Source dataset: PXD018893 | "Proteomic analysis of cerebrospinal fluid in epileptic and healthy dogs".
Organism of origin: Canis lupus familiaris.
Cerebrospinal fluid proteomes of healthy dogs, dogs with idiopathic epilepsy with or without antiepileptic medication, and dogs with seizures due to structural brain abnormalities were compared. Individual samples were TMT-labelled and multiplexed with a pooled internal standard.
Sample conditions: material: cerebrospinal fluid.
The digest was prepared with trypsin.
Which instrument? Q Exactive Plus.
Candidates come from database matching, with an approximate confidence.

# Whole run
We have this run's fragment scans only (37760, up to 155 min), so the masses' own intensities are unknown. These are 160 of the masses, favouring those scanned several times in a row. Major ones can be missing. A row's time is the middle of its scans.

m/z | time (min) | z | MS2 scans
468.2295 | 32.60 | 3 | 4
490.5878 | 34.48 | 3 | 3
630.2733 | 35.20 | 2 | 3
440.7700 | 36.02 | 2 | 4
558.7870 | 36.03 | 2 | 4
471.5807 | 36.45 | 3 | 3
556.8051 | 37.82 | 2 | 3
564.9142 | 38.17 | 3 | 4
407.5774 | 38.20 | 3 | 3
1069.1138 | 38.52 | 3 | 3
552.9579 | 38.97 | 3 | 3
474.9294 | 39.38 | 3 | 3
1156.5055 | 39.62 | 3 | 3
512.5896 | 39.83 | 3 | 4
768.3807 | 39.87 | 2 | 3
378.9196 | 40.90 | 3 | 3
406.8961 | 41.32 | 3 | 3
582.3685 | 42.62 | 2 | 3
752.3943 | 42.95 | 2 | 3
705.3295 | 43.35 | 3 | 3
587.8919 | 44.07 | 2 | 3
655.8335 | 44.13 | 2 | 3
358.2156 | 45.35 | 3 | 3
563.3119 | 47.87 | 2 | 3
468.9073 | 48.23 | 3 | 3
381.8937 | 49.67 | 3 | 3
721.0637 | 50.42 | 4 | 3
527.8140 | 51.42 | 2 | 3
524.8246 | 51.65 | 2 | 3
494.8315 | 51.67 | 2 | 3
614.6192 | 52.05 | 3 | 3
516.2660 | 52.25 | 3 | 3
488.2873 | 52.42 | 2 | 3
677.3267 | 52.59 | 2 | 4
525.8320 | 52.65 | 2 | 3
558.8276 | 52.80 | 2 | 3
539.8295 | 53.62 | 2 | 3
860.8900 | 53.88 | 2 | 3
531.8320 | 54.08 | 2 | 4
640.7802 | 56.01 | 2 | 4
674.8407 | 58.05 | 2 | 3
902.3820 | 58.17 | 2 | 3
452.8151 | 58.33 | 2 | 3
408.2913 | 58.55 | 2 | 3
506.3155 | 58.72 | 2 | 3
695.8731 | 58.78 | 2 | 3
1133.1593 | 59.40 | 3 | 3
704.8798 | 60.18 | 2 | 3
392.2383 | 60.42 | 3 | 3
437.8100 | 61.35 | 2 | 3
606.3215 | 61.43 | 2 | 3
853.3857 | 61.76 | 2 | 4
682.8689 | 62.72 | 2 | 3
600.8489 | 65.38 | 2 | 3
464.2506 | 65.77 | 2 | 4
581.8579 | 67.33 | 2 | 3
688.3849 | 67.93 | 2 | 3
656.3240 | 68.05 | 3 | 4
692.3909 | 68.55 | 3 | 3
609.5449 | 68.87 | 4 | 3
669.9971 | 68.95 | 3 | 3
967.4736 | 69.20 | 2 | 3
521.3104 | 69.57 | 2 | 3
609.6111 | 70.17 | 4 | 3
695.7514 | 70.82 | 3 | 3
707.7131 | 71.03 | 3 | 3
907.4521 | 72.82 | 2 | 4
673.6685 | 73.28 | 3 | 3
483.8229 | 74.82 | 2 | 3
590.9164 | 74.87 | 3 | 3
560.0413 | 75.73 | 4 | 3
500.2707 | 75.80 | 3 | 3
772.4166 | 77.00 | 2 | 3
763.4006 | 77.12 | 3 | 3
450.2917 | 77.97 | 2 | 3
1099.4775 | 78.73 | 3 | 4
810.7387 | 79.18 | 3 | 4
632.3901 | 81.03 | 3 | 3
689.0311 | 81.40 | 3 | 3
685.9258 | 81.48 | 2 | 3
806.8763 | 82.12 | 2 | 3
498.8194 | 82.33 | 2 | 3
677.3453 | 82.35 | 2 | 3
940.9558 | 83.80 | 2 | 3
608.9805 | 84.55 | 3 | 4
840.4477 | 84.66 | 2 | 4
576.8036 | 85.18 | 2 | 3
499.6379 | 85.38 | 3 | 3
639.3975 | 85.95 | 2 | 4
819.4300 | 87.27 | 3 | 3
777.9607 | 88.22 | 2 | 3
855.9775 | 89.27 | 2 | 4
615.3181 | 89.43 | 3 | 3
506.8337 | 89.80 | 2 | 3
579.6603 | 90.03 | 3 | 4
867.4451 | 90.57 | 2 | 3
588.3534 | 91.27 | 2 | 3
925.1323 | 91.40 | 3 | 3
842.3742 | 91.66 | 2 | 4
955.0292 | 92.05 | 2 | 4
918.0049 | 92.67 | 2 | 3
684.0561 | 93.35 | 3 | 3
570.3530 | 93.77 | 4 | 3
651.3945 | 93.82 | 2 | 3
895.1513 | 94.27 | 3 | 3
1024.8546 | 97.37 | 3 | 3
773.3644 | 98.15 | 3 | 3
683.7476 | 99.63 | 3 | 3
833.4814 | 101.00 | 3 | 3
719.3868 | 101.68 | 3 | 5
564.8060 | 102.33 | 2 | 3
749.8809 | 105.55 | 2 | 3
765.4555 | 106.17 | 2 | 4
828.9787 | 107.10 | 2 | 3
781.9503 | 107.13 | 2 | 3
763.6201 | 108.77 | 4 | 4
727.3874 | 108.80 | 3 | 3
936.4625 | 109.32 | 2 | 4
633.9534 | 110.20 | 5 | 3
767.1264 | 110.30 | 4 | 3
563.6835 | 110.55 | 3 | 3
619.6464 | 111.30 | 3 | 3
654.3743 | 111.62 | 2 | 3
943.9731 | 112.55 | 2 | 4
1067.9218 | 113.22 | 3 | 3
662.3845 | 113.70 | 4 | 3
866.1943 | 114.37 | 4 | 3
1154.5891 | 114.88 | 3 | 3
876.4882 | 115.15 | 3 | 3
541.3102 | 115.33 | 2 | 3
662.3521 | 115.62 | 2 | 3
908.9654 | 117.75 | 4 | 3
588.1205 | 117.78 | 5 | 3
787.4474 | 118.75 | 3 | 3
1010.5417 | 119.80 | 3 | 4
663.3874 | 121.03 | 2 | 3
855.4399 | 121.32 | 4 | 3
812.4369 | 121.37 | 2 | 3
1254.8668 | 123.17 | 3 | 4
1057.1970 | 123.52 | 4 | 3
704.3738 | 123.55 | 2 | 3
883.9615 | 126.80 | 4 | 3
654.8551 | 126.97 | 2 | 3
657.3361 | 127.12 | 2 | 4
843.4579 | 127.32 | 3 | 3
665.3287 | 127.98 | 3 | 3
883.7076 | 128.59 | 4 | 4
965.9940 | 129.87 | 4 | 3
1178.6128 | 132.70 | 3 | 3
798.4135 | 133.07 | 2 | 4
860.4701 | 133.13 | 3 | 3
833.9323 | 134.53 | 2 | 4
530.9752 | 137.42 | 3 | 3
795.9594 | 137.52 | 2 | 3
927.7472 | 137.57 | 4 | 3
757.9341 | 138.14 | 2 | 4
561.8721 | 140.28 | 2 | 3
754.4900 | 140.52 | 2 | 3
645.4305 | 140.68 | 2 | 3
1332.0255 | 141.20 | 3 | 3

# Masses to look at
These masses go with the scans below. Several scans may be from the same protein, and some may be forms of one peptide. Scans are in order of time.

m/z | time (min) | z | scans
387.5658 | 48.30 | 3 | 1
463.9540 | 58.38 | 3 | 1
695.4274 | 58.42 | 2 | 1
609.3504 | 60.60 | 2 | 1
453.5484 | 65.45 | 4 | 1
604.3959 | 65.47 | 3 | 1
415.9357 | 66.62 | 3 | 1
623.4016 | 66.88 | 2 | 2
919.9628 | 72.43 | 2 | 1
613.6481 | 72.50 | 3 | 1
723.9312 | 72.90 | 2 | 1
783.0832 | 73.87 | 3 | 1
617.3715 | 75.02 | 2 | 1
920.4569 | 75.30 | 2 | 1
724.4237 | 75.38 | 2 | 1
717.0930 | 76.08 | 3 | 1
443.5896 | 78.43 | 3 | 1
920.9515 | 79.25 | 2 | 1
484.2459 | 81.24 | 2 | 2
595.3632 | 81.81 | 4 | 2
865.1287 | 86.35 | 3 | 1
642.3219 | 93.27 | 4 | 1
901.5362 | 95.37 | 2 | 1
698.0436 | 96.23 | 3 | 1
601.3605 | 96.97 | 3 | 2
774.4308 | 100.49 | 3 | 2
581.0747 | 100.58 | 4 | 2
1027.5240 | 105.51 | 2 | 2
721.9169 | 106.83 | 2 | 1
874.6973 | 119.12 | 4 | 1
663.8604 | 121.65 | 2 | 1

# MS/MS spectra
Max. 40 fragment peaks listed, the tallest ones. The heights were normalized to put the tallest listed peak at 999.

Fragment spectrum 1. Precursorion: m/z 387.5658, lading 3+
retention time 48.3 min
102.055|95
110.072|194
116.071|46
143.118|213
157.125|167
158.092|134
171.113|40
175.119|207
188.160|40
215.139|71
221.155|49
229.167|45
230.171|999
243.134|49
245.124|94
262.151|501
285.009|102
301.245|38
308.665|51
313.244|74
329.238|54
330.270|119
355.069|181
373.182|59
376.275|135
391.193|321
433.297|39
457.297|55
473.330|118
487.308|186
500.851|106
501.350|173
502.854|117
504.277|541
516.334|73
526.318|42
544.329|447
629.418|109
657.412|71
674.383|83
Assigned peaks: 230.171 is tag ion | 504.277 is y4 | 262.151 is y2 | 544.329 is b3 | 391.193 is y3 | 143.118 is internal GI-CO | 175.119 is y1 | 487.308 is b2 | 158.092 is y1-NH3 | 330.270 is a1 | 629.418 is a4 | 102.055 is Imm-E | 245.124 is y2-NH3 | 674.383 is y6 | 516.334 is a3 | 657.412 is b4 | 215.139 is internal LE-CO | 373.182 is y3-H2O | 243.134 is internal LE | 526.318 is b3-H2O | 171.113 is internal GI
Candidate: K(+229.16)EGILESR
Est. probability: 95%

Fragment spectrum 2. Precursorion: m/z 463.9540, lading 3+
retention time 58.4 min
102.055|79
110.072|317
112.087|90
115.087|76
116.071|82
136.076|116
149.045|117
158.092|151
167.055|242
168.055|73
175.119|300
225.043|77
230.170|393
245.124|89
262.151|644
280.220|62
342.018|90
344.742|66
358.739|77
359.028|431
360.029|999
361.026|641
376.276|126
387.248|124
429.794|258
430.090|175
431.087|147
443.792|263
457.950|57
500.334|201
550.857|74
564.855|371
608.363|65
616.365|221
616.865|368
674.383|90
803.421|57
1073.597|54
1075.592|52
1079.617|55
Relative to scan 1, the neutral mass is about 229.16 Da heavier. Shared peaks include scan 1's y1, y2 and y6.
Assigned peaks: 262.151 is y2 | 230.170 is tag ion | 564.855 is b6++ | 175.119 is y1 | 443.792 is b4++ | 500.334 is b5++ | 158.092 is y1-NH3 | 387.248 is b3++ | 112.087 is Imm-R-NH3 | 674.383 is y6 | 245.124 is y2-NH3 | 102.055 is Imm-E | 358.739 is b2++ | 803.421 is y7 | 457.950 is precursor-H2O+++
Candidate: (+229.16)-K(+229.16)EGILESR
Est. probability: 99%

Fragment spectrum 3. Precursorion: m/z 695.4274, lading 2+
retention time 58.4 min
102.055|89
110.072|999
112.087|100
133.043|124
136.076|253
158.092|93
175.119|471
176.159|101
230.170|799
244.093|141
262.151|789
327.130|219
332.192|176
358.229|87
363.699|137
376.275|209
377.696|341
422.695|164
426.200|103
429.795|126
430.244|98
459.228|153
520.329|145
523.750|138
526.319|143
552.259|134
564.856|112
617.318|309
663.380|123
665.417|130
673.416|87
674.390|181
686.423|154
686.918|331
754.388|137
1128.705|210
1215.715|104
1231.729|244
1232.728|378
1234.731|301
The same neutral mass as scan 2, at another charge and at about the same time. Shared peaks include scan 2's b6++, y1, y2 and y6.
Assigned peaks: 230.170 is tag ion | 262.151 is y2 | 175.119 is y1 | 686.918 is precursor-NH3++ | 1128.705 is b6 | 674.390 is y6 | 686.423 is precursor-H2O++ | 564.856 is b6++ | 112.087 is Imm-R-NH3 | 158.092 is y1-NH3 | 102.055 is Imm-E
Candidate: (+229.16)-K(+229.16)EGILESR
Est. probability: 90%

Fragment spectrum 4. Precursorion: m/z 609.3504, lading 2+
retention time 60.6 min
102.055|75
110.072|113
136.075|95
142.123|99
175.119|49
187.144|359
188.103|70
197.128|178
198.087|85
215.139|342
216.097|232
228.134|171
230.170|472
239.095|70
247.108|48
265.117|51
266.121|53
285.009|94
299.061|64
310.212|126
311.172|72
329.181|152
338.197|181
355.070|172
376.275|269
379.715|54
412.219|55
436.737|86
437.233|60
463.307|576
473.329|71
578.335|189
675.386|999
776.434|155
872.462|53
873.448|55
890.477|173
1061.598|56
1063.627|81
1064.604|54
Assigned peaks: 675.386 is y4 | 463.307 is y2 | 230.170 is tag ion | 187.144 is a2 | 215.139 is b2 | 376.275 is y1 | 216.097 is internal NT | 578.335 is y3 | 338.197 is y4++ | 197.128 is b2-H2O | 890.477 is y6 | 228.134 is internal IN | 776.434 is y5 | 329.181 is internal TIN | 310.212 is b3-H2O | 436.737 is y6-H2O++ | 198.087 is internal NT-H2O | 311.172 is internal TIN-H2O | 188.103 is internal NT-CO | 437.233 is y6-NH3++ | 873.448 is y6-NH3 | 379.715 is y5-H2O++ | 872.462 is y6-H2O
Candidate: LTINTPDSK(+229.16)
Est. probability: 99%

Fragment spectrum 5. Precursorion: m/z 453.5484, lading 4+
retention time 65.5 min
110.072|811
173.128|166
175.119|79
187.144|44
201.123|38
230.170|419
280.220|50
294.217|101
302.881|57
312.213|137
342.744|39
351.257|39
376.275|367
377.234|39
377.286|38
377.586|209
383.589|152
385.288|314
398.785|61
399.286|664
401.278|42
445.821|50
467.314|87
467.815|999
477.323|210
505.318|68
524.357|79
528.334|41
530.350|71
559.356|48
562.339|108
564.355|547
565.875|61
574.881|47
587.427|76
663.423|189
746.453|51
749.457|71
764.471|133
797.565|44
Assigned peaks: 467.815 is b4++ | 110.072 is Imm-H | 399.286 is b3++ | 564.355 is y3 | 230.170 is tag ion | 376.275 is y1 | 477.323 is y2 | 663.423 is y4 | 173.128 is internal TV-CO | 383.589 is b6+++ | 312.213 is b4+++ | 764.471 is y5 | 562.339 is internal PLHIT | 294.217 is b1++ | 524.357 is b5++ | 587.427 is b1 | 565.875 is b6-H2O++ | 746.453 is y5-H2O | 574.881 is b6++ | 797.565 is b3 | 342.744 is b2++ | 201.123 is internal TV
Candidate: (+229.16)-K(+229.16)PLHITVSTK(+229.16)
Est. probability: 99%

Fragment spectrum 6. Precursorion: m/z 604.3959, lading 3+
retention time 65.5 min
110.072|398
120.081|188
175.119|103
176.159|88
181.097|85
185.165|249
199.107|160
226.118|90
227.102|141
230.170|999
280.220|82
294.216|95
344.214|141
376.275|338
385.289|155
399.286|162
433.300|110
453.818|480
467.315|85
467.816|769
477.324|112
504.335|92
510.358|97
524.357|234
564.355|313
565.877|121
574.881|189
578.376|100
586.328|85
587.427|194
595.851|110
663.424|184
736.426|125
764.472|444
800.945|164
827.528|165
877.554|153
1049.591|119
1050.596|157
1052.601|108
Same neutral mass as scan 5, in a different charge state and at about the same time. The peaks in common include that scan's b4++, b5++, b6++, y1, y2, y3, y4 and y5.
Assigned peaks: 230.170 is tag ion | 467.816 is b4++ | 764.472 is y5 | 110.072 is Imm-H | 376.275 is y1 | 564.355 is y3 | 524.357 is b5++ | 587.427 is b1 | 574.881 is b6++ | 663.424 is y4 | 399.286 is b3++ | 877.554 is y6 | 565.877 is b6-H2O++ | 477.324 is y2 | 294.216 is b1++
Candidate: (+229.16)-K(+229.16)PLHITVSTK(+229.16)
Est. probability: 99%

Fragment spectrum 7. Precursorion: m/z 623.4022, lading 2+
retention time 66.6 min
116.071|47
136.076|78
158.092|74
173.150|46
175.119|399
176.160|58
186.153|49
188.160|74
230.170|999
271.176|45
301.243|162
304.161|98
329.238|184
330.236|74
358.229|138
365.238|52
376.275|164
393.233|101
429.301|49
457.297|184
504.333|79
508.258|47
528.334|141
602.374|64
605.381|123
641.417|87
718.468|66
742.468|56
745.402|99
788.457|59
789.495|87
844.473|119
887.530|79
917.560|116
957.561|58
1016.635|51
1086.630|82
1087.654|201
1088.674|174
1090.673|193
Assigned peaks: 230.170 is tag ion | 329.238 is b1 | 457.297 is b2 | 376.275 is y1 | 301.243 is a1 | 528.334 is b3 | 605.381 is y3 | 917.560 is y6 | 641.417 is b4 | 789.495 is y5 | 504.333 is y2 | 718.468 is y4 | 742.468 is b5 | 429.301 is a2
Candidate: (+229.16)-VQALTQK(+229.16)
Est. probability: 99%
Probably co-isolated: (+229.16)-QVSSGGVLLR (2+, m/z 622.88): 175.119 is y1 | 745.402 is b6 | 788.457 is y8 | 844.473 is b7 | 887.530 is y9 | 957.561 is b8

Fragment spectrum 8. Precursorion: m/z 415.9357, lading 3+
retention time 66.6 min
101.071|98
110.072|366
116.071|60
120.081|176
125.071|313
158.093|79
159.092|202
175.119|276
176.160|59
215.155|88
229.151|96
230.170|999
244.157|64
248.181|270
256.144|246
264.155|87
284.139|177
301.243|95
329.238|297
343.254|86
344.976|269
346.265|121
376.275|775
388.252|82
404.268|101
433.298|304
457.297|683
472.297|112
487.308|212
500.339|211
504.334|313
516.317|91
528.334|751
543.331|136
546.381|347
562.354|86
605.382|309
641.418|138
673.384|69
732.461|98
The same neutral mass as scan 7, in a different charge state and at about the same time. The peaks in common include scan 7's b1, b2, b3, b4, y1, y2 and y3.
Assigned peaks: 230.170 is tag ion | 376.275 is y1 | 528.334 is b3 | 457.297 is b2 | 504.334 is y2 | 605.382 is y3 | 329.238 is b1 | 487.308 is y2-NH3 | 500.339 is a3 | 641.418 is b4 | 101.071 is Imm-Q | 301.243 is a1 | 244.157 is y2-NH3++
Candidate: (+229.16)-VQALTQK(+229.16)
Est. probability: 99%

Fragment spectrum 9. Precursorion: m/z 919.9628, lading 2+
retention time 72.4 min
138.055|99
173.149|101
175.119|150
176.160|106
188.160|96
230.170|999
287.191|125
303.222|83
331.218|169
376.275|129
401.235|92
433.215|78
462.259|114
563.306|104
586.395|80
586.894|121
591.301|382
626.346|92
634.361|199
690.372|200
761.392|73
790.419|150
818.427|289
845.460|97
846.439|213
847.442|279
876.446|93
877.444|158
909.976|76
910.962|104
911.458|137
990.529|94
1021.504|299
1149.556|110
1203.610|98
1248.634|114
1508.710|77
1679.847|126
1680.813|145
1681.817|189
Assigned peaks: 230.170 is tag ion | 591.301 is b3 | 1021.504 is y9 | 818.427 is b5 | 690.372 is b4 | 331.218 is b1 | 175.119 is y1 | 911.458 is precursor-NH3++ | 462.259 is b2 | 1248.634 is y11 | 1149.556 is y10 | 563.306 is a3 | 910.962 is precursor-H2O++ | 303.222 is a1 | 433.215 is y4 | 1508.710 is y13 | 761.392 is y7
Candidate: (+229.16)-TMEVQPYNTIGNSR
Est. probability: 99%

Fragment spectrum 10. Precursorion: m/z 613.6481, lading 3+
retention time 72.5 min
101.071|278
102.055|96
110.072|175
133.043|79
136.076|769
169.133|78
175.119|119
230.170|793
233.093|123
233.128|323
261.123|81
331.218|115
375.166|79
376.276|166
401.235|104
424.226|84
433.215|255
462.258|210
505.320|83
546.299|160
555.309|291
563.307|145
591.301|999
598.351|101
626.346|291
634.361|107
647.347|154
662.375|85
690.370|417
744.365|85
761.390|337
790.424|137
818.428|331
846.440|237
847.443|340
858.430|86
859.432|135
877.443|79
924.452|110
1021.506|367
The same neutral mass as scan 9, in a different charge state and at about the same time. Recurring here: scan 9's b2, b3, b4, b5, y1, y4, y7 and y9.
Assigned peaks: 591.301 is b3 | 230.170 is tag ion | 136.076 is Imm-Y | 690.370 is b4 | 1021.506 is y9 | 761.390 is y7 | 818.428 is b5 | 233.128 is internal PY-CO | 101.071 is Imm-Q | 433.215 is y4 | 462.258 is b2 | 546.299 is y5 | 647.347 is y6 | 563.307 is a3 | 175.119 is y1 | 331.218 is b1 | 924.452 is y8 | 102.055 is Imm-E | 662.375 is a4 | 744.365 is y7-NH3 | 261.123 is internal PY | 375.166 is internal PYN
Candidate: (+229.16)-TMEVQPYNTIGNSR
Est. probability: 99%

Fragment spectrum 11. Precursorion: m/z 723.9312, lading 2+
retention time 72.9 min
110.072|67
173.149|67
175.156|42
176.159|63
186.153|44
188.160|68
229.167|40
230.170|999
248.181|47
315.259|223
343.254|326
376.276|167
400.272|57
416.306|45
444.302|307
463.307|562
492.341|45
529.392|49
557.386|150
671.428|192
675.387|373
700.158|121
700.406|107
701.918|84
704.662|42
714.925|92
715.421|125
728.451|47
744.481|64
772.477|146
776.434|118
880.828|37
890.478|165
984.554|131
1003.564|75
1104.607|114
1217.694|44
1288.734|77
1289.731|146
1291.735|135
Against scan 4, this peptide measures about 229.16 Da heavier. Recurring here: scan 4's y1, y2, y4, y5 and y6. Shifted by that mass: that scan's b2 to 444.302.
Assigned peaks: 230.170 is tag ion | 463.307 is y2 | 675.387 is y4 | 343.254 is b1 | 444.302 is b2 | 315.259 is a1 | 671.428 is b4 | 376.276 is y1 | 890.478 is y6 | 557.386 is b3 | 772.477 is b5 | 984.554 is b7 | 715.421 is precursor-NH3++ | 776.434 is y5 | 1104.607 is y8 | 714.925 is precursor-H2O++ | 1003.564 is y7 | 744.481 is a5 | 529.392 is a3 | 416.306 is a2
Candidate: (+229.16)-LTINTPDSK(+229.16)
Est. probability: 99%

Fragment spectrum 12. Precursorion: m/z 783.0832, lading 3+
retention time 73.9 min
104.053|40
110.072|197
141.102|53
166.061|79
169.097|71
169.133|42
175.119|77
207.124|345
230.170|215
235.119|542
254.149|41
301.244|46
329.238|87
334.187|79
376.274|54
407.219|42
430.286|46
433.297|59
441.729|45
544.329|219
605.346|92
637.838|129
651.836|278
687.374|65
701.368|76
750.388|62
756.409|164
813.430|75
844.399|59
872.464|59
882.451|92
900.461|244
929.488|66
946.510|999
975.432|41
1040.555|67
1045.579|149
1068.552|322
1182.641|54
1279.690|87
Assigned peaks: 946.510 is y8 | 235.119 is internal PH | 207.124 is internal PH-CO | 1068.552 is b9 | 651.836 is b11++ | 900.461 is b7 | 544.329 is b3 | 230.170 is tag ion | 110.072 is Imm-H | 756.409 is b5 | 1045.579 is y9 | 882.451 is b7-H2O | 1279.690 is y11 | 329.238 is b1 | 334.187 is internal PHV | 175.119 is y1 | 701.368 is b12++ | 813.430 is b6 | 169.097 is internal PA | 1040.555 is a9 | 929.488 is y8-NH3 | 750.388 is y6 | 872.464 is a7 | 1182.641 is y10 | 141.102 is internal PA-CO | 301.244 is a1 | 430.286 is b2 | 254.149 is internal PVG
Candidate: (+229.16)-VTNPDGSPAPHVPVGIQNYR
Est. probability: 99%

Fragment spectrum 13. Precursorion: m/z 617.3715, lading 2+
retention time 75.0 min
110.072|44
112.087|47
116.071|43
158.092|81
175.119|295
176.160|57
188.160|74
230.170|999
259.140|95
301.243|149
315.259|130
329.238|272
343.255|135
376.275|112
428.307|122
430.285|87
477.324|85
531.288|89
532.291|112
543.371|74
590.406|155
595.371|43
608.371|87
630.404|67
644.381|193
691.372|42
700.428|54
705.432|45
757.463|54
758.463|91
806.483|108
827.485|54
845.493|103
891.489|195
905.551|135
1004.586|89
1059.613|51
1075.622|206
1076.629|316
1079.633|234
Assigned peaks: 230.170 is tag ion | 175.119 is y1 | 891.489 is y8 | 343.255 is b1 | 315.259 is a1 | 845.493 is b6 | 259.140 is y2-NH3 | 758.463 is b5 | 430.285 is b2 | 608.371 is precursor-H2O++ | 158.092 is y1-NH3 | 543.371 is b3 | 630.404 is b4 | 827.485 is b6-H2O | 112.087 is Imm-R-NH3 | 691.372 is y6
Candidate: (+229.16)-ISLSQSLTR
Est. probability: 99%
Probably co-isolated: (+229.16)-VVTDLTK(+229.16) (2+, m/z 617.39): 376.275 is y1 | 428.307 is b2 | 477.324 is y2 | 590.406 is y3 | 644.381 is b4 | 705.432 is y4 | 757.463 is b5 | 806.483 is y5 | 905.551 is y6

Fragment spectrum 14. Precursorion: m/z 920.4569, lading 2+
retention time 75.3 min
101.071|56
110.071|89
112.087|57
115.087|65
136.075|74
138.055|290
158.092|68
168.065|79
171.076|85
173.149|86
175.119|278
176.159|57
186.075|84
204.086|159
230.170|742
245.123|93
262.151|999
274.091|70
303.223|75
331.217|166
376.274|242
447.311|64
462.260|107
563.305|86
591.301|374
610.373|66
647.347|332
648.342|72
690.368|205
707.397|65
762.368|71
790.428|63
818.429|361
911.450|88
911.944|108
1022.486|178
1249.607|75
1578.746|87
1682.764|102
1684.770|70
Compared with scan 10, this peptide measures about 0.98 Da heavier. Recurring here: scan 10's b1, b2, b3, b4, b5 and y1. Moved by the same mass: that scan's y7 to 762.368, y9 to 1022.486.
Assigned peaks: 262.151 is y2 | 230.170 is tag ion | 591.301 is b3 | 818.429 is b5 | 175.119 is y1 | 690.368 is b4 | 1022.486 is y9 | 331.217 is b1 | 911.944 is precursor-NH3++ | 462.260 is b2 | 245.123 is y2-NH3 | 911.450 is precursor-H2O++ | 1578.746 is b12 | 563.305 is a3 | 1249.607 is y11 | 303.223 is a1 | 136.075 is Imm-Y | 648.342 is y6 | 762.368 is y7 | 158.092 is y1-NH3 | 790.428 is a5 | 112.087 is Imm-R-NH3 | 101.071 is Imm-Q
Candidate: (+229.16)-TMEVQPYNTIGN(+0.98)SR
Est. probability: 85%
Alternatives: (+229.16)-TMEVQPYN(+0.98)TIGNSR 15%
Too few site-determining ions to place the modification firmly.

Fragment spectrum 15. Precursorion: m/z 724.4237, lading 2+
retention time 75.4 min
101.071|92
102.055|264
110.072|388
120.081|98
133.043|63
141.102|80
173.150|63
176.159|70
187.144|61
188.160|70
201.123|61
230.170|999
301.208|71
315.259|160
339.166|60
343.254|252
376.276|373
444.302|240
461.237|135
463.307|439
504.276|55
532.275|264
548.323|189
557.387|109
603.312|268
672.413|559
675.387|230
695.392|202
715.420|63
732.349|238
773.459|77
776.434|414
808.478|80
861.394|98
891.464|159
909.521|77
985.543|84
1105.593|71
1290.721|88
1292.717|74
Relative to scan 11, this peptide measures about 0.99 Da heavier. Shared peaks include that scan's b1, b2, b3, y1, y2, y4 and y5. Shifted by that mass: that scan's b4 to 672.413, b5 to 773.459, b7 to 985.543, y6 to 891.464, y8 to 1105.593.
Assigned peaks: 230.170 is tag ion | 672.413 is b4 | 463.307 is y2 | 776.434 is y5 | 376.276 is y1 | 343.254 is b1 | 444.302 is b2 | 675.387 is y4 | 315.259 is a1 | 891.464 is y6 | 557.387 is b3 | 985.543 is b7 | 773.459 is b5 | 1105.593 is y8 | 715.420 is precursor-H2O++
Candidate: (+229.16)-LTIN(+0.98)TPDSK(+229.16)
Est. probability: 99%

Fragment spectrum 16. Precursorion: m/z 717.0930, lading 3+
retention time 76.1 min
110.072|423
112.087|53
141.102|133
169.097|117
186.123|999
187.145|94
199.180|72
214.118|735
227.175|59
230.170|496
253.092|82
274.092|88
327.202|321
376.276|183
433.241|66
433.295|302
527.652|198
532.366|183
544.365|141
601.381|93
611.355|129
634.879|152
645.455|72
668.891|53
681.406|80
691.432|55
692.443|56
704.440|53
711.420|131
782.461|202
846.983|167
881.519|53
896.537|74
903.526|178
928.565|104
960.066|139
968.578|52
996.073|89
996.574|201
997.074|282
Assigned peaks: 186.123 is a2 | 214.118 is b2 | 230.170 is tag ion | 327.202 is b3 | 433.295 is y2 | 782.461 is y13-NH3++ | 376.276 is y1 | 532.366 is y3 | 903.526 is y15-NH3++ | 846.983 is y14-NH3++ | 634.879 is y10++ | 960.066 is y16-NH3++ | 711.420 is precursor-NH3+++ | 611.355 is b11++ | 928.565 is y7 | 199.180 is internal LL-CO | 645.455 is y4 | 227.175 is internal LL | 881.519 is b8 | 112.087 is Imm-R-NH3 | 968.578 is y16++
Candidate: NVLLEGVRPSRPDALVGK(+229.16)
Est. probability: 90%

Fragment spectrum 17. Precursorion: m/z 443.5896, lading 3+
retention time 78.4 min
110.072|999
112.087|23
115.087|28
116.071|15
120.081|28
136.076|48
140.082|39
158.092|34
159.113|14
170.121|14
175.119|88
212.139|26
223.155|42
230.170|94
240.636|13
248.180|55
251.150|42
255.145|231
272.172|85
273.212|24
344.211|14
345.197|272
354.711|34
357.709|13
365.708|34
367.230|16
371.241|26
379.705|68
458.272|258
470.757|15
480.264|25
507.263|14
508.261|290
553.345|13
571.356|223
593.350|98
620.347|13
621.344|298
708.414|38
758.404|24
Assigned peaks: 110.072 is Imm-H | 621.344 is b3 | 508.261 is b2 | 345.197 is b1 | 458.272 is y4 | 255.145 is y2-NH3 | 571.356 is y5 | 593.350 is a3 | 230.170 is tag ion | 175.119 is y1 | 272.172 is y2 | 379.705 is b4++ | 136.076 is Imm-Y | 223.155 is internal LH-CO | 251.150 is internal LH | 708.414 is y6 | 158.092 is y1-NH3 | 354.711 is y6++ | 371.241 is y3 | 480.264 is a2 | 758.404 is b4 | 112.087 is Imm-R-NH3 | 470.757 is b6-H2O++ | 553.345 is y5-H2O
Candidate: (+229.16)-N(+0.98)YLHLSVPR
Est. probability: 99%

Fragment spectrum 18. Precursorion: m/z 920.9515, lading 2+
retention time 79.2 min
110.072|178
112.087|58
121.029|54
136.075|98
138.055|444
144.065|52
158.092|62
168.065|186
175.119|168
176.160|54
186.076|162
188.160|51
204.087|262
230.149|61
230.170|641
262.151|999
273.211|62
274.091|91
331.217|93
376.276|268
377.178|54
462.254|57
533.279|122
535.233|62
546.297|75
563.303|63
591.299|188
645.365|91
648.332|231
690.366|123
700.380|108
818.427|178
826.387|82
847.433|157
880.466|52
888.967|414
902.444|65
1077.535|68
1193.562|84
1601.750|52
Relative to scan 14, this peptide measures about 0.99 Da heavier. Recurring here: scan 14's b1, b2, b3, b4, b5, y1, y2 and y6.
Assigned peaks: 262.151 is y2 | 230.170 is tag ion | 648.332 is y6 | 591.299 is b3 | 818.427 is b5 | 175.119 is y1 | 690.366 is b4 | 136.075 is Imm-Y | 331.217 is b1 | 1193.562 is b8 | 563.303 is a3 | 158.092 is y1-NH3 | 112.087 is Imm-R-NH3 | 462.254 is b2 | 377.178 is y3
Candidate: (+229.16)-TMEVQPYN(+0.98)TIGN(+0.98)SR
Est. probability: 98%

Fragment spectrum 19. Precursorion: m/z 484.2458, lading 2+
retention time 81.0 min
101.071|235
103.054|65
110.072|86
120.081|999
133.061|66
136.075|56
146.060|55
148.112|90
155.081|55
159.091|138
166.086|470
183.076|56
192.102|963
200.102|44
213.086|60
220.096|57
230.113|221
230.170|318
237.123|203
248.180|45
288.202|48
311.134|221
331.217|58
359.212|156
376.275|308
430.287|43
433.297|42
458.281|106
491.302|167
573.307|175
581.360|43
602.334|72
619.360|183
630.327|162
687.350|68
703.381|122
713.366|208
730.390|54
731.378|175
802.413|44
Assigned peaks: 120.081 is Imm-F | 166.086 is y1 | 230.170 is tag ion | 230.113 is internal GTA | 713.366 is b5-H2O | 237.123 is y2 | 573.307 is b3 | 731.378 is b5 | 630.327 is b4 | 359.212 is b1 | 703.381 is a5 | 458.281 is b2 | 602.334 is a4 | 331.217 is a1 | 802.413 is b6 | 430.287 is a2
Candidate: (+229.16)-EVDGTAF
Est. probability: 90%

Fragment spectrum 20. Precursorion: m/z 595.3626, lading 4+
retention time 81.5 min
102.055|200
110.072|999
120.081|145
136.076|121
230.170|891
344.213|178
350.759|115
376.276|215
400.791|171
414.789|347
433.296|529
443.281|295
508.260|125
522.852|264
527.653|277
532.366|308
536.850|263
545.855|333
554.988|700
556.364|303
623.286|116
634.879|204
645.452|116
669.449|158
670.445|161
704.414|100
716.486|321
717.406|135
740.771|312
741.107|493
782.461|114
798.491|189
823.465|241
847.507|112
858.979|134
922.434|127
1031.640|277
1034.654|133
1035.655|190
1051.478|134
Compared with scan 16, the neutral mass is about 229.16 Da heavier. Recurring here: scan 16's y1, y2, y3, y4 and y10++. Moved by the same mass: scan 16's b2 to 443.281, b3 to 556.364.
Assigned peaks: 230.170 is tag ion | 554.988 is b13+++ | 433.296 is y2 | 716.486 is y5 | 532.366 is y3 | 556.364 is b3 | 443.281 is b2 | 527.653 is y13+++ | 823.465 is b13-NH3++ | 376.276 is y1 | 634.879 is y10++ | 102.055 is Imm-E | 798.491 is b5 | 344.213 is b1 | 669.449 is b4 | 858.979 is b14-NH3++ | 645.452 is y4 | 782.461 is y13-NH3++ | 704.414 is y11-NH3++
Candidate: (+229.16)-NVLLEGVRPSRPDALVGK(+229.16)
Est. probability: 99%

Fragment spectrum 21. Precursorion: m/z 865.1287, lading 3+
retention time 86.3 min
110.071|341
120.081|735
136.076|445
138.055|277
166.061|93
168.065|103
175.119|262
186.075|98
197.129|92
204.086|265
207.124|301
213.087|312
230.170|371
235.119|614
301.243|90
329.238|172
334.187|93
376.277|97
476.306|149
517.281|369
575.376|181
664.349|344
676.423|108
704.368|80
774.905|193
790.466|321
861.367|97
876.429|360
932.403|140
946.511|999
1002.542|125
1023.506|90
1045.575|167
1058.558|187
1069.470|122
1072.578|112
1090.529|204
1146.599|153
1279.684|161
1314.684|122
Compared with scan 12, this peptide measures about 246.14 Da heavier. Shared peaks include scan 12's b1, y1, y8, y9 and y11. Shifted by that mass: that scan's b2 to 676.423 (b4 here), b3 to 790.466 (b5 here), b5 to 1002.542 (b7 here), b7 to 1146.599 (b9 here), b9 to 1314.684 (b11 here).
Assigned peaks: 946.511 is y8 | 120.081 is Imm-F | 235.119 is internal PH | 136.076 is Imm-Y | 230.170 is tag ion | 110.071 is Imm-H | 790.466 is b5 | 213.087 is internal PD | 207.124 is internal PH-CO | 175.119 is y1 | 774.905 is b13++ | 575.376 is b3 | 329.238 is b1 | 1045.575 is y9 | 1279.684 is y11 | 1146.599 is b9 | 476.306 is b2 | 1002.542 is b7 | 1314.684 is b11 | 676.423 is b4 | 334.187 is internal PHV | 197.129 is internal VP | 301.243 is a1
Candidate: (+229.16)-VFVTNPDGSPAPHVPVGIQNYR
Est. probability: 99%

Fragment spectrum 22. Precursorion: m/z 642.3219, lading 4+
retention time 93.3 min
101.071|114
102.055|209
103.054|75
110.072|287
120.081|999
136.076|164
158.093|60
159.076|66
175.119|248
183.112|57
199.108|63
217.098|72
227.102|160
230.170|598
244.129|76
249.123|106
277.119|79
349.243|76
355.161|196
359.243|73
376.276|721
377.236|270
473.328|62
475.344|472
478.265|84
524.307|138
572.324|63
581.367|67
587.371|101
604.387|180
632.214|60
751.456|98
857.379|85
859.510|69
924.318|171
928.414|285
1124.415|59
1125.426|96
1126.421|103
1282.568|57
Assigned peaks: 120.081 is Imm-F | 376.276 is y1 | 230.170 is tag ion | 475.344 is y2 | 110.072 is Imm-H | 928.414 is b8 | 102.055 is Imm-E | 355.161 is internal PEQ | 604.387 is y3 | 136.076 is Imm-Y | 227.102 is internal PE | 101.071 is Imm-Q | 249.123 is internal EF-CO | 751.456 is y4 | 857.379 is b7 | 277.119 is internal EF | 159.076 is internal SA | 199.108 is internal PE-CO | 1282.568 is b11
Candidate: IQAHYEDAPEQVFSAEFEVK(+229.16)
Est. probability: 90%

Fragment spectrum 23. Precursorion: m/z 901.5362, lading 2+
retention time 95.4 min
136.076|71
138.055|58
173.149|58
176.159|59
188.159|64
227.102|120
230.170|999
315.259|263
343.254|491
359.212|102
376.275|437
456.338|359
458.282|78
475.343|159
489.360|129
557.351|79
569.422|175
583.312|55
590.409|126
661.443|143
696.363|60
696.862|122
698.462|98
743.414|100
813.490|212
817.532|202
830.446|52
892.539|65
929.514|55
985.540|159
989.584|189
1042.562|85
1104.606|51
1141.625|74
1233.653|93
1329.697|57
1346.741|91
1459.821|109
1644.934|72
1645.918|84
Assigned peaks: 230.170 is tag ion | 343.254 is b1 | 376.275 is y1 | 456.338 is b2 | 315.259 is a1 | 813.490 is b5 | 817.532 is y6 | 989.584 is y8 | 569.422 is b3 | 985.540 is b7 | 661.443 is y4 | 489.360 is y2 | 590.409 is y3 | 1459.821 is y12 | 698.462 is b4 | 1233.653 is y10 | 1346.741 is y11 | 1042.562 is b8 | 1141.625 is b9 | 892.539 is precursor-H2O++ | 1104.606 is y9
Candidate: (+229.16)-ILIEDGN(+0.98)GVATLK(+229.16)
Est. probability: 98%

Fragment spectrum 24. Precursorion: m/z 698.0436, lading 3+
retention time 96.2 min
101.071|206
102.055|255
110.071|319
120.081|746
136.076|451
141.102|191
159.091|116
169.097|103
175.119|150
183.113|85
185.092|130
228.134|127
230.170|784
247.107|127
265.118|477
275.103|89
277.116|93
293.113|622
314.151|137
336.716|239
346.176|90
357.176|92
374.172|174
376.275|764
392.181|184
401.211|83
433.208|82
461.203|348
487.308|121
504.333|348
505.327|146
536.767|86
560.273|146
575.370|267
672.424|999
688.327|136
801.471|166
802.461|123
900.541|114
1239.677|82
Assigned peaks: 672.424 is y4 | 230.170 is tag ion | 376.275 is y1 | 120.081 is Imm-F | 293.113 is b2 | 265.118 is a2 | 136.076 is Imm-Y | 504.333 is y2 | 461.203 is internal PSFE | 575.370 is y3 | 102.055 is a1 | 336.716 is y4++ | 101.071 is Imm-Q | 141.102 is internal PA-CO | 392.181 is b3 | 374.172 is b3-H2O | 801.471 is y5 | 560.273 is internal PSFEV | 688.327 is internal PSFEVQ | 185.092 is internal PS | 228.134 is internal VQ | 487.308 is y2-NH3 | 900.541 is y6 | 169.097 is internal PA | 277.116 is internal FE | 357.176 is internal EVQ | 275.103 is b2-H2O | 1239.677 is y9-NH3
Candidate: EYVLPSFEVQVEPAQK(+229.16)
Est. probability: 99%

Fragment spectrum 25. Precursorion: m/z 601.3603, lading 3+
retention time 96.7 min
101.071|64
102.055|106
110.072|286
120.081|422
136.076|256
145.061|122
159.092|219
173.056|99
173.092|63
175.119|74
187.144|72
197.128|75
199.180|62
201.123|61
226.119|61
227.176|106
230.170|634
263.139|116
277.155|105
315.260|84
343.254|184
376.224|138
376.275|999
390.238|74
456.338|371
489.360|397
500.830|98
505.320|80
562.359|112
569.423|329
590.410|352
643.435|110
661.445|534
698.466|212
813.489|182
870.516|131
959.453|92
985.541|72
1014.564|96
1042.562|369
The same neutral mass as scan 23, at another charge. Shared peaks include that scan's b4, b5, b7, b8, y1, y2, y3 and y4.
Assigned peaks: 376.275 is y1 | 230.170 is tag ion | 661.445 is y4 | 489.360 is y2 | 456.338 is b2 | 1042.562 is b8 | 590.410 is y3 | 569.423 is b3 | 698.466 is b4 | 343.254 is b1 | 813.489 is b5 | 870.516 is b6 | 145.061 is internal DG-CO | 643.435 is y4-H2O | 102.055 is Imm-E | 227.176 is internal LI | 173.056 is internal DG | 1014.564 is a8 | 315.260 is a1 | 985.541 is b7 | 173.092 is internal AT | 199.180 is internal LI-CO
Candidate: (+229.16)-ILIEDGN(+0.98)GVATLK(+229.16)
Est. probability: 90%

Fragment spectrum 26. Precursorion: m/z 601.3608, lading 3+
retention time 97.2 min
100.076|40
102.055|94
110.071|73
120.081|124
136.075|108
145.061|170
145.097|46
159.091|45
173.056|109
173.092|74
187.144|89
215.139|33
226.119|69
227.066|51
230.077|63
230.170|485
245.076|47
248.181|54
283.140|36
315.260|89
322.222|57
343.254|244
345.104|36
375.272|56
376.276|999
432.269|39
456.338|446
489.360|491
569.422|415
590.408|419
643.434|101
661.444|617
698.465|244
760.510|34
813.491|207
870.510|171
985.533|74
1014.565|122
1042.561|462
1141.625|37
Same precursor as scan 25. Recurring here: that scan's b5, b6, b7, b8, y1, y2, y3 and y4.
Assigned peaks: 376.276 is y1 | 661.444 is y4 | 489.360 is y2 | 230.170 is tag ion | 1042.561 is b8 | 456.338 is b2 | 590.408 is y3 | 569.422 is b3 | 343.254 is b1 | 698.465 is b4 | 813.491 is b5 | 870.510 is b6 | 145.061 is internal DG-CO | 1014.565 is a8 | 173.056 is internal DG | 643.434 is y4-H2O | 102.055 is Imm-E | 315.260 is a1 | 187.144 is internal TL-CO | 173.092 is internal AT | 985.533 is b7 | 230.077 is internal GN(+0.98)G | 322.222 is y4-H2O++ | 227.066 is internal ED-H2O | 245.076 is internal ED | 145.097 is internal AT-CO | 1141.625 is b9 | 345.104 is internal DGN(+0.98)G | 760.510 is y5 | 215.139 is internal TL
Candidate: (+229.16)-ILIEDGN(+0.98)GVATLK(+229.16)
Est. probability: 99%

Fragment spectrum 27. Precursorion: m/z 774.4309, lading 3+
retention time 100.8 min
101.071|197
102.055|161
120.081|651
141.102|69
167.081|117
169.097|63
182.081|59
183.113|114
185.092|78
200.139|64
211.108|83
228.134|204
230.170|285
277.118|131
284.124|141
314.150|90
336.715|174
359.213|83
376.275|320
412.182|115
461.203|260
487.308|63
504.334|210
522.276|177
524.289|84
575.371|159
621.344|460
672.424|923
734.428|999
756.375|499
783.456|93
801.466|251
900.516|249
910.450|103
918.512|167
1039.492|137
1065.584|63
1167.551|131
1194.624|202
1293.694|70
Against scan 24, the neutral mass is about 229.16 Da heavier. The peaks in common include scan 24's y1, y2, y3, y4, y4++ and y5. Moved by the same mass: scan 24's b2 to 522.276, b3 to 621.344.
Assigned peaks: 734.428 is b4 | 672.424 is y4 | 120.081 is Imm-F | 621.344 is b3 | 376.275 is y1 | 230.170 is tag ion | 461.203 is internal PSFE | 801.466 is y5 | 900.516 is y14++ | 504.334 is y2 | 228.134 is internal VQ | 1194.624 is b8 | 101.071 is Imm-Q | 522.276 is b2 | 336.715 is y4++ | 918.512 is b6 | 102.055 is Imm-E | 575.371 is y3 | 277.118 is internal FE | 167.081 is internal PS-H2O | 783.456 is y5-H2O | 359.213 is b1 | 185.092 is internal PS | 1293.694 is b9 | 141.102 is internal PA-CO | 200.139 is internal VQ-CO | 487.308 is y2-NH3 | 169.097 is internal PA | 1065.584 is b7
Candidate: (+229.16)-EYVLPSFEVQVEPAQK(+229.16)
Est. probability: 99%

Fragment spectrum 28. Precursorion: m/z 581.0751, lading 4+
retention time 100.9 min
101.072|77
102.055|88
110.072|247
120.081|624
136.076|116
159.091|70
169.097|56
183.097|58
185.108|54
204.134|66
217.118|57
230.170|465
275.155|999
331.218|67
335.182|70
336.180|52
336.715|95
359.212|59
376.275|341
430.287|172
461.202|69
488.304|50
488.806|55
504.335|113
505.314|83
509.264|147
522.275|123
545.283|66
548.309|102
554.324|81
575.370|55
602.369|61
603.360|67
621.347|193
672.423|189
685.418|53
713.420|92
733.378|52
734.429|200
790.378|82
The same neutral mass as scan 27, at another charge and at about the same time. Shared peaks include scan 27's b2, b3, b4, y1, y2, y3, y4 and y4++.
Assigned peaks: 120.081 is Imm-F | 230.170 is tag ion | 376.275 is y1 | 734.429 is b4 | 621.347 is b3 | 672.423 is y4 | 522.275 is b2 | 136.076 is Imm-Y | 504.335 is y2 | 336.715 is y4++ | 102.055 is Imm-E | 101.072 is Imm-Q | 461.202 is internal PSFE | 331.218 is a1 | 359.212 is b1 | 575.370 is y3
Candidate: (+229.16)-EYVLPSFEVQVEPAQK(+229.16)
Est. probability: 99%

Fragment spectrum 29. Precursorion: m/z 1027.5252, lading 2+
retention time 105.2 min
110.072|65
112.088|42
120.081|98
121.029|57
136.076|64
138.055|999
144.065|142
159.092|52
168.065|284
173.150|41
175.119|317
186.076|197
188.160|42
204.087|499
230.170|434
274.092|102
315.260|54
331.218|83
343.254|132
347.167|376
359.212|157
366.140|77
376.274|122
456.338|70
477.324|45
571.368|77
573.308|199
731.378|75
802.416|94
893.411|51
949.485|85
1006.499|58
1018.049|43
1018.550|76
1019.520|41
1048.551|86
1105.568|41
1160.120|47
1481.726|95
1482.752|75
Compared with scan 19, the neutral mass is about 1086.56 Da heavier. The peaks in common include scan 19's b1, b3, b5 and b6.
Assigned peaks: 230.170 is tag ion | 347.167 is y3 | 175.119 is y1 | 573.308 is b3 | 359.212 is b1 | 120.081 is Imm-F | 802.416 is b6 | 1048.551 is b8 | 949.485 is b7 | 331.218 is a1 | 731.378 is b5 | 1006.499 is y9 | 893.411 is y8 | 112.088 is Imm-R-NH3 | 1105.568 is y10
Candidate: (+229.16)-EVDGTAFVIFGVQDGDR
Est. probability: 99%

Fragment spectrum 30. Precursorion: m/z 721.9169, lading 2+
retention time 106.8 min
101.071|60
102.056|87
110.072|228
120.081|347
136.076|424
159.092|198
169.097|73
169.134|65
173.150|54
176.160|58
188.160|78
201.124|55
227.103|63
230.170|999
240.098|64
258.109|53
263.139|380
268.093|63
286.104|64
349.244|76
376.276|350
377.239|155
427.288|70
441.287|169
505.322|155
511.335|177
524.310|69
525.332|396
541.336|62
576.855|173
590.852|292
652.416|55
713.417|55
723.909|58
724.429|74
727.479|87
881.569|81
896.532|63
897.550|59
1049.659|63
Assigned peaks: 230.170 is tag ion | 525.332 is b5++ | 263.139 is y2 | 120.081 is Imm-F | 590.852 is b6++ | 377.239 is b1 | 881.569 is b3 | 349.244 is a1 | 524.310 is b2 | 1049.659 is b5
Candidate: (+229.16)-FFK(+229.16)PAMPF
Est. probability: 95%

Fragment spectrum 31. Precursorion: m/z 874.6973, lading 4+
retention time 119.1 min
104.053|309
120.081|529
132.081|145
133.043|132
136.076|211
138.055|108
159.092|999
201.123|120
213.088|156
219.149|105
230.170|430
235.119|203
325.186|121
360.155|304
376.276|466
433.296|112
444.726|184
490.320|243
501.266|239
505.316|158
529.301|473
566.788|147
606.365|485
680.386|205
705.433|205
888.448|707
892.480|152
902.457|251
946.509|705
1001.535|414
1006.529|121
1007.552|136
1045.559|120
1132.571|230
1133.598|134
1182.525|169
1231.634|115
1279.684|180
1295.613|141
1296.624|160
Relative to scan 21, the neutral mass is about 902.40 Da heavier. The peaks in common include scan 21's y8 and y11. Shifted by that mass: scan 21's b1 to 1231.634 (b9 here).
Assigned peaks: 888.448 is b6 | 946.509 is y8 | 120.081 is Imm-F | 529.301 is b3 | 230.170 is tag ion | 1001.535 is b7 | 104.053 is Imm-M | 360.155 is internal PFD | 902.457 is y17++ | 1132.571 is b8 | 136.076 is Imm-Y | 235.119 is internal PH | 1279.684 is y11 | 213.088 is internal PD | 201.123 is internal VT | 1231.634 is b9
Candidate: (+229.16)-PAMPFDLMVFVTNPDGSPAPHVPVGIQNYR
Est. probability: 90%

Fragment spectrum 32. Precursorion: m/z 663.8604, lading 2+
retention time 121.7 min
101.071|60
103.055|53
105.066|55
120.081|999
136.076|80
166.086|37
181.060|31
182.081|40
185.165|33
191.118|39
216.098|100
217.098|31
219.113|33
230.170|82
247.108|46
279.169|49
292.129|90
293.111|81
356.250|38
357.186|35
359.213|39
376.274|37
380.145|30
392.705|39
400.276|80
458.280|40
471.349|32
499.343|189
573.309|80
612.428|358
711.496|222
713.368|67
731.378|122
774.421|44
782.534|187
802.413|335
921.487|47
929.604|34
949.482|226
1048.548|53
Compared with scan 19, this peptide measures about 359.23 Da heavier. The peaks in common include that scan's b1, b2, b3, b5, b6 and y1.
Assigned peaks: 120.081 is Imm-F | 802.413 is b6 | 949.482 is b7 | 731.378 is b5 | 230.170 is tag ion | 573.309 is b3 | 713.368 is b5-H2O | 1048.548 is b8 | 279.169 is y2 | 921.487 is a7 | 774.421 is a6 | 458.280 is b2 | 191.118 is internal AF-CO | 359.213 is b1 | 166.086 is y1 | 219.113 is internal AF
Candidate: (+229.16)-EVDGTAFVIF
Est. probability: 99%

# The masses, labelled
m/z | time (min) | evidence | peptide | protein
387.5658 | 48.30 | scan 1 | K(+229.16)EGILESR | Complement C3 (A0A8C0NYP3)
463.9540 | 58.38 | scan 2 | (+229.16)-K(+229.16)EGILESR | Complement C3 (A0A8C0NYP3)
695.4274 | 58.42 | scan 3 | (+229.16)-K(+229.16)EGILESR | Complement C3 (A0A8C0NYP3)
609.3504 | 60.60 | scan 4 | LTINTPDSK(+229.16) | Complement C3 (A0A8C0NYP3)
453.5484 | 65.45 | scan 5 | (+229.16)-K(+229.16)PLHITVSTK(+229.16) | Complement C3 (A0A8C0NYP3)
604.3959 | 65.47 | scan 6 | (+229.16)-K(+229.16)PLHITVSTK(+229.16) | Complement C3 (A0A8C0NYP3)
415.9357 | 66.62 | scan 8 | (+229.16)-VQALTQK(+229.16) | Complement C3 (A0A8C0NYP3)
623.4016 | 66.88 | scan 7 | (+229.16)-VQALTQK(+229.16) | Complement C3 (A0A8C0NYP3)
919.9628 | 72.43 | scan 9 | (+229.16)-TMEVQPYNTIGNSR | Complement C3 (A0A8C0NYP3)
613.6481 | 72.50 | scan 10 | (+229.16)-TMEVQPYNTIGNSR | Complement C3 (A0A8C0NYP3)
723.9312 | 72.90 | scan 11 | (+229.16)-LTINTPDSK(+229.16) | Complement C3 (A0A8C0NYP3)
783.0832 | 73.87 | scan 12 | (+229.16)-VTNPDGSPAPHVPVGIQNYR | Complement C3 (A0A8C0NYP3)
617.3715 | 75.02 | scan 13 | (+229.16)-ISLSQSLTR | Complement C3 (A0A8C0NYP3)
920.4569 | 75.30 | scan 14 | (+229.16)-TMEVQPYNTIGN(+0.98)SR (site uncertain) | Complement C3 (A0A8C0NYP3)
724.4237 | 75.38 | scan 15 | (+229.16)-LTIN(+0.98)TPDSK(+229.16) | Complement C3 (A0A8C0NYP3)
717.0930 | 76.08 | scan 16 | NVLLEGVRPSRPDALVGK(+229.16) | Complement C3 (A0A8C0NYP3)
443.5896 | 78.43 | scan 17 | (+229.16)-N(+0.98)YLHLSVPR | Complement C3 (A0A8C0NYP3)
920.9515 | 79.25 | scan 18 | (+229.16)-TMEVQPYN(+0.98)TIGN(+0.98)SR | Complement C3 (A0A8C0NYP3)
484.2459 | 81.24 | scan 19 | (+229.16)-EVDGTAF | Complement C3 (A0A8C0NYP3)
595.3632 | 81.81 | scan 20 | (+229.16)-NVLLEGVRPSRPDALVGK(+229.16) | Complement C3 (A0A8C0NYP3)
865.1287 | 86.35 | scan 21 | (+229.16)-VFVTNPDGSPAPHVPVGIQNYR | Complement C3 (A0A8C0NYP3)
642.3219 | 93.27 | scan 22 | IQAHYEDAPEQVFSAEFEVK(+229.16) | Complement C3 (A0A8C0NYP3)
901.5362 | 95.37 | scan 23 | (+229.16)-ILIEDGN(+0.98)GVATLK(+229.16) | Complement C3 (A0A8C0NYP3)
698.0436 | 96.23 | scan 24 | EYVLPSFEVQVEPAQK(+229.16) | Complement C3 (A0A8C0NYP3)
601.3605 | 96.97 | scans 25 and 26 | (+229.16)-ILIEDGN(+0.98)GVATLK(+229.16) | Complement C3 (A0A8C0NYP3)
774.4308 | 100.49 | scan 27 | (+229.16)-EYVLPSFEVQVEPAQK(+229.16) | Complement C3 (A0A8C0NYP3)
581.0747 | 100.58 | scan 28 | (+229.16)-EYVLPSFEVQVEPAQK(+229.16) | Complement C3 (A0A8C0NYP3)
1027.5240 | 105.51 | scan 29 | (+229.16)-EVDGTAFVIFGVQDGDR | Complement C3 (A0A8C0NYP3)
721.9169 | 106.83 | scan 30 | (+229.16)-FFK(+229.16)PAMPF | Complement C3 (A0A8C0NYP3)
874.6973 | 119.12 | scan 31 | (+229.16)-PAMPFDLMVFVTNPDGSPAPHVPVGIQNYR | Complement C3 (A0A8C0NYP3)
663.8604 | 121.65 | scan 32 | (+229.16)-EVDGTAFVIF | Complement C3 (A0A8C0NYP3)

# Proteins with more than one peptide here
- Scans 1, 2, 3, 4, 5, 6, 7, 8, 9, 10, 11, 12, 13, 14, 15, 16, 17, 18, 19, 20, 21, 22, 23, 24, 25, 26, 27, 28, 29, 30, 31 and 32: 18 peptides of Complement C3 (C3, A0A8C0NYP3). These scans cover residues 255-290, 313-329, 331-352, 354-371, 412-451, 457-483 and 488-510 of its 1713 residues.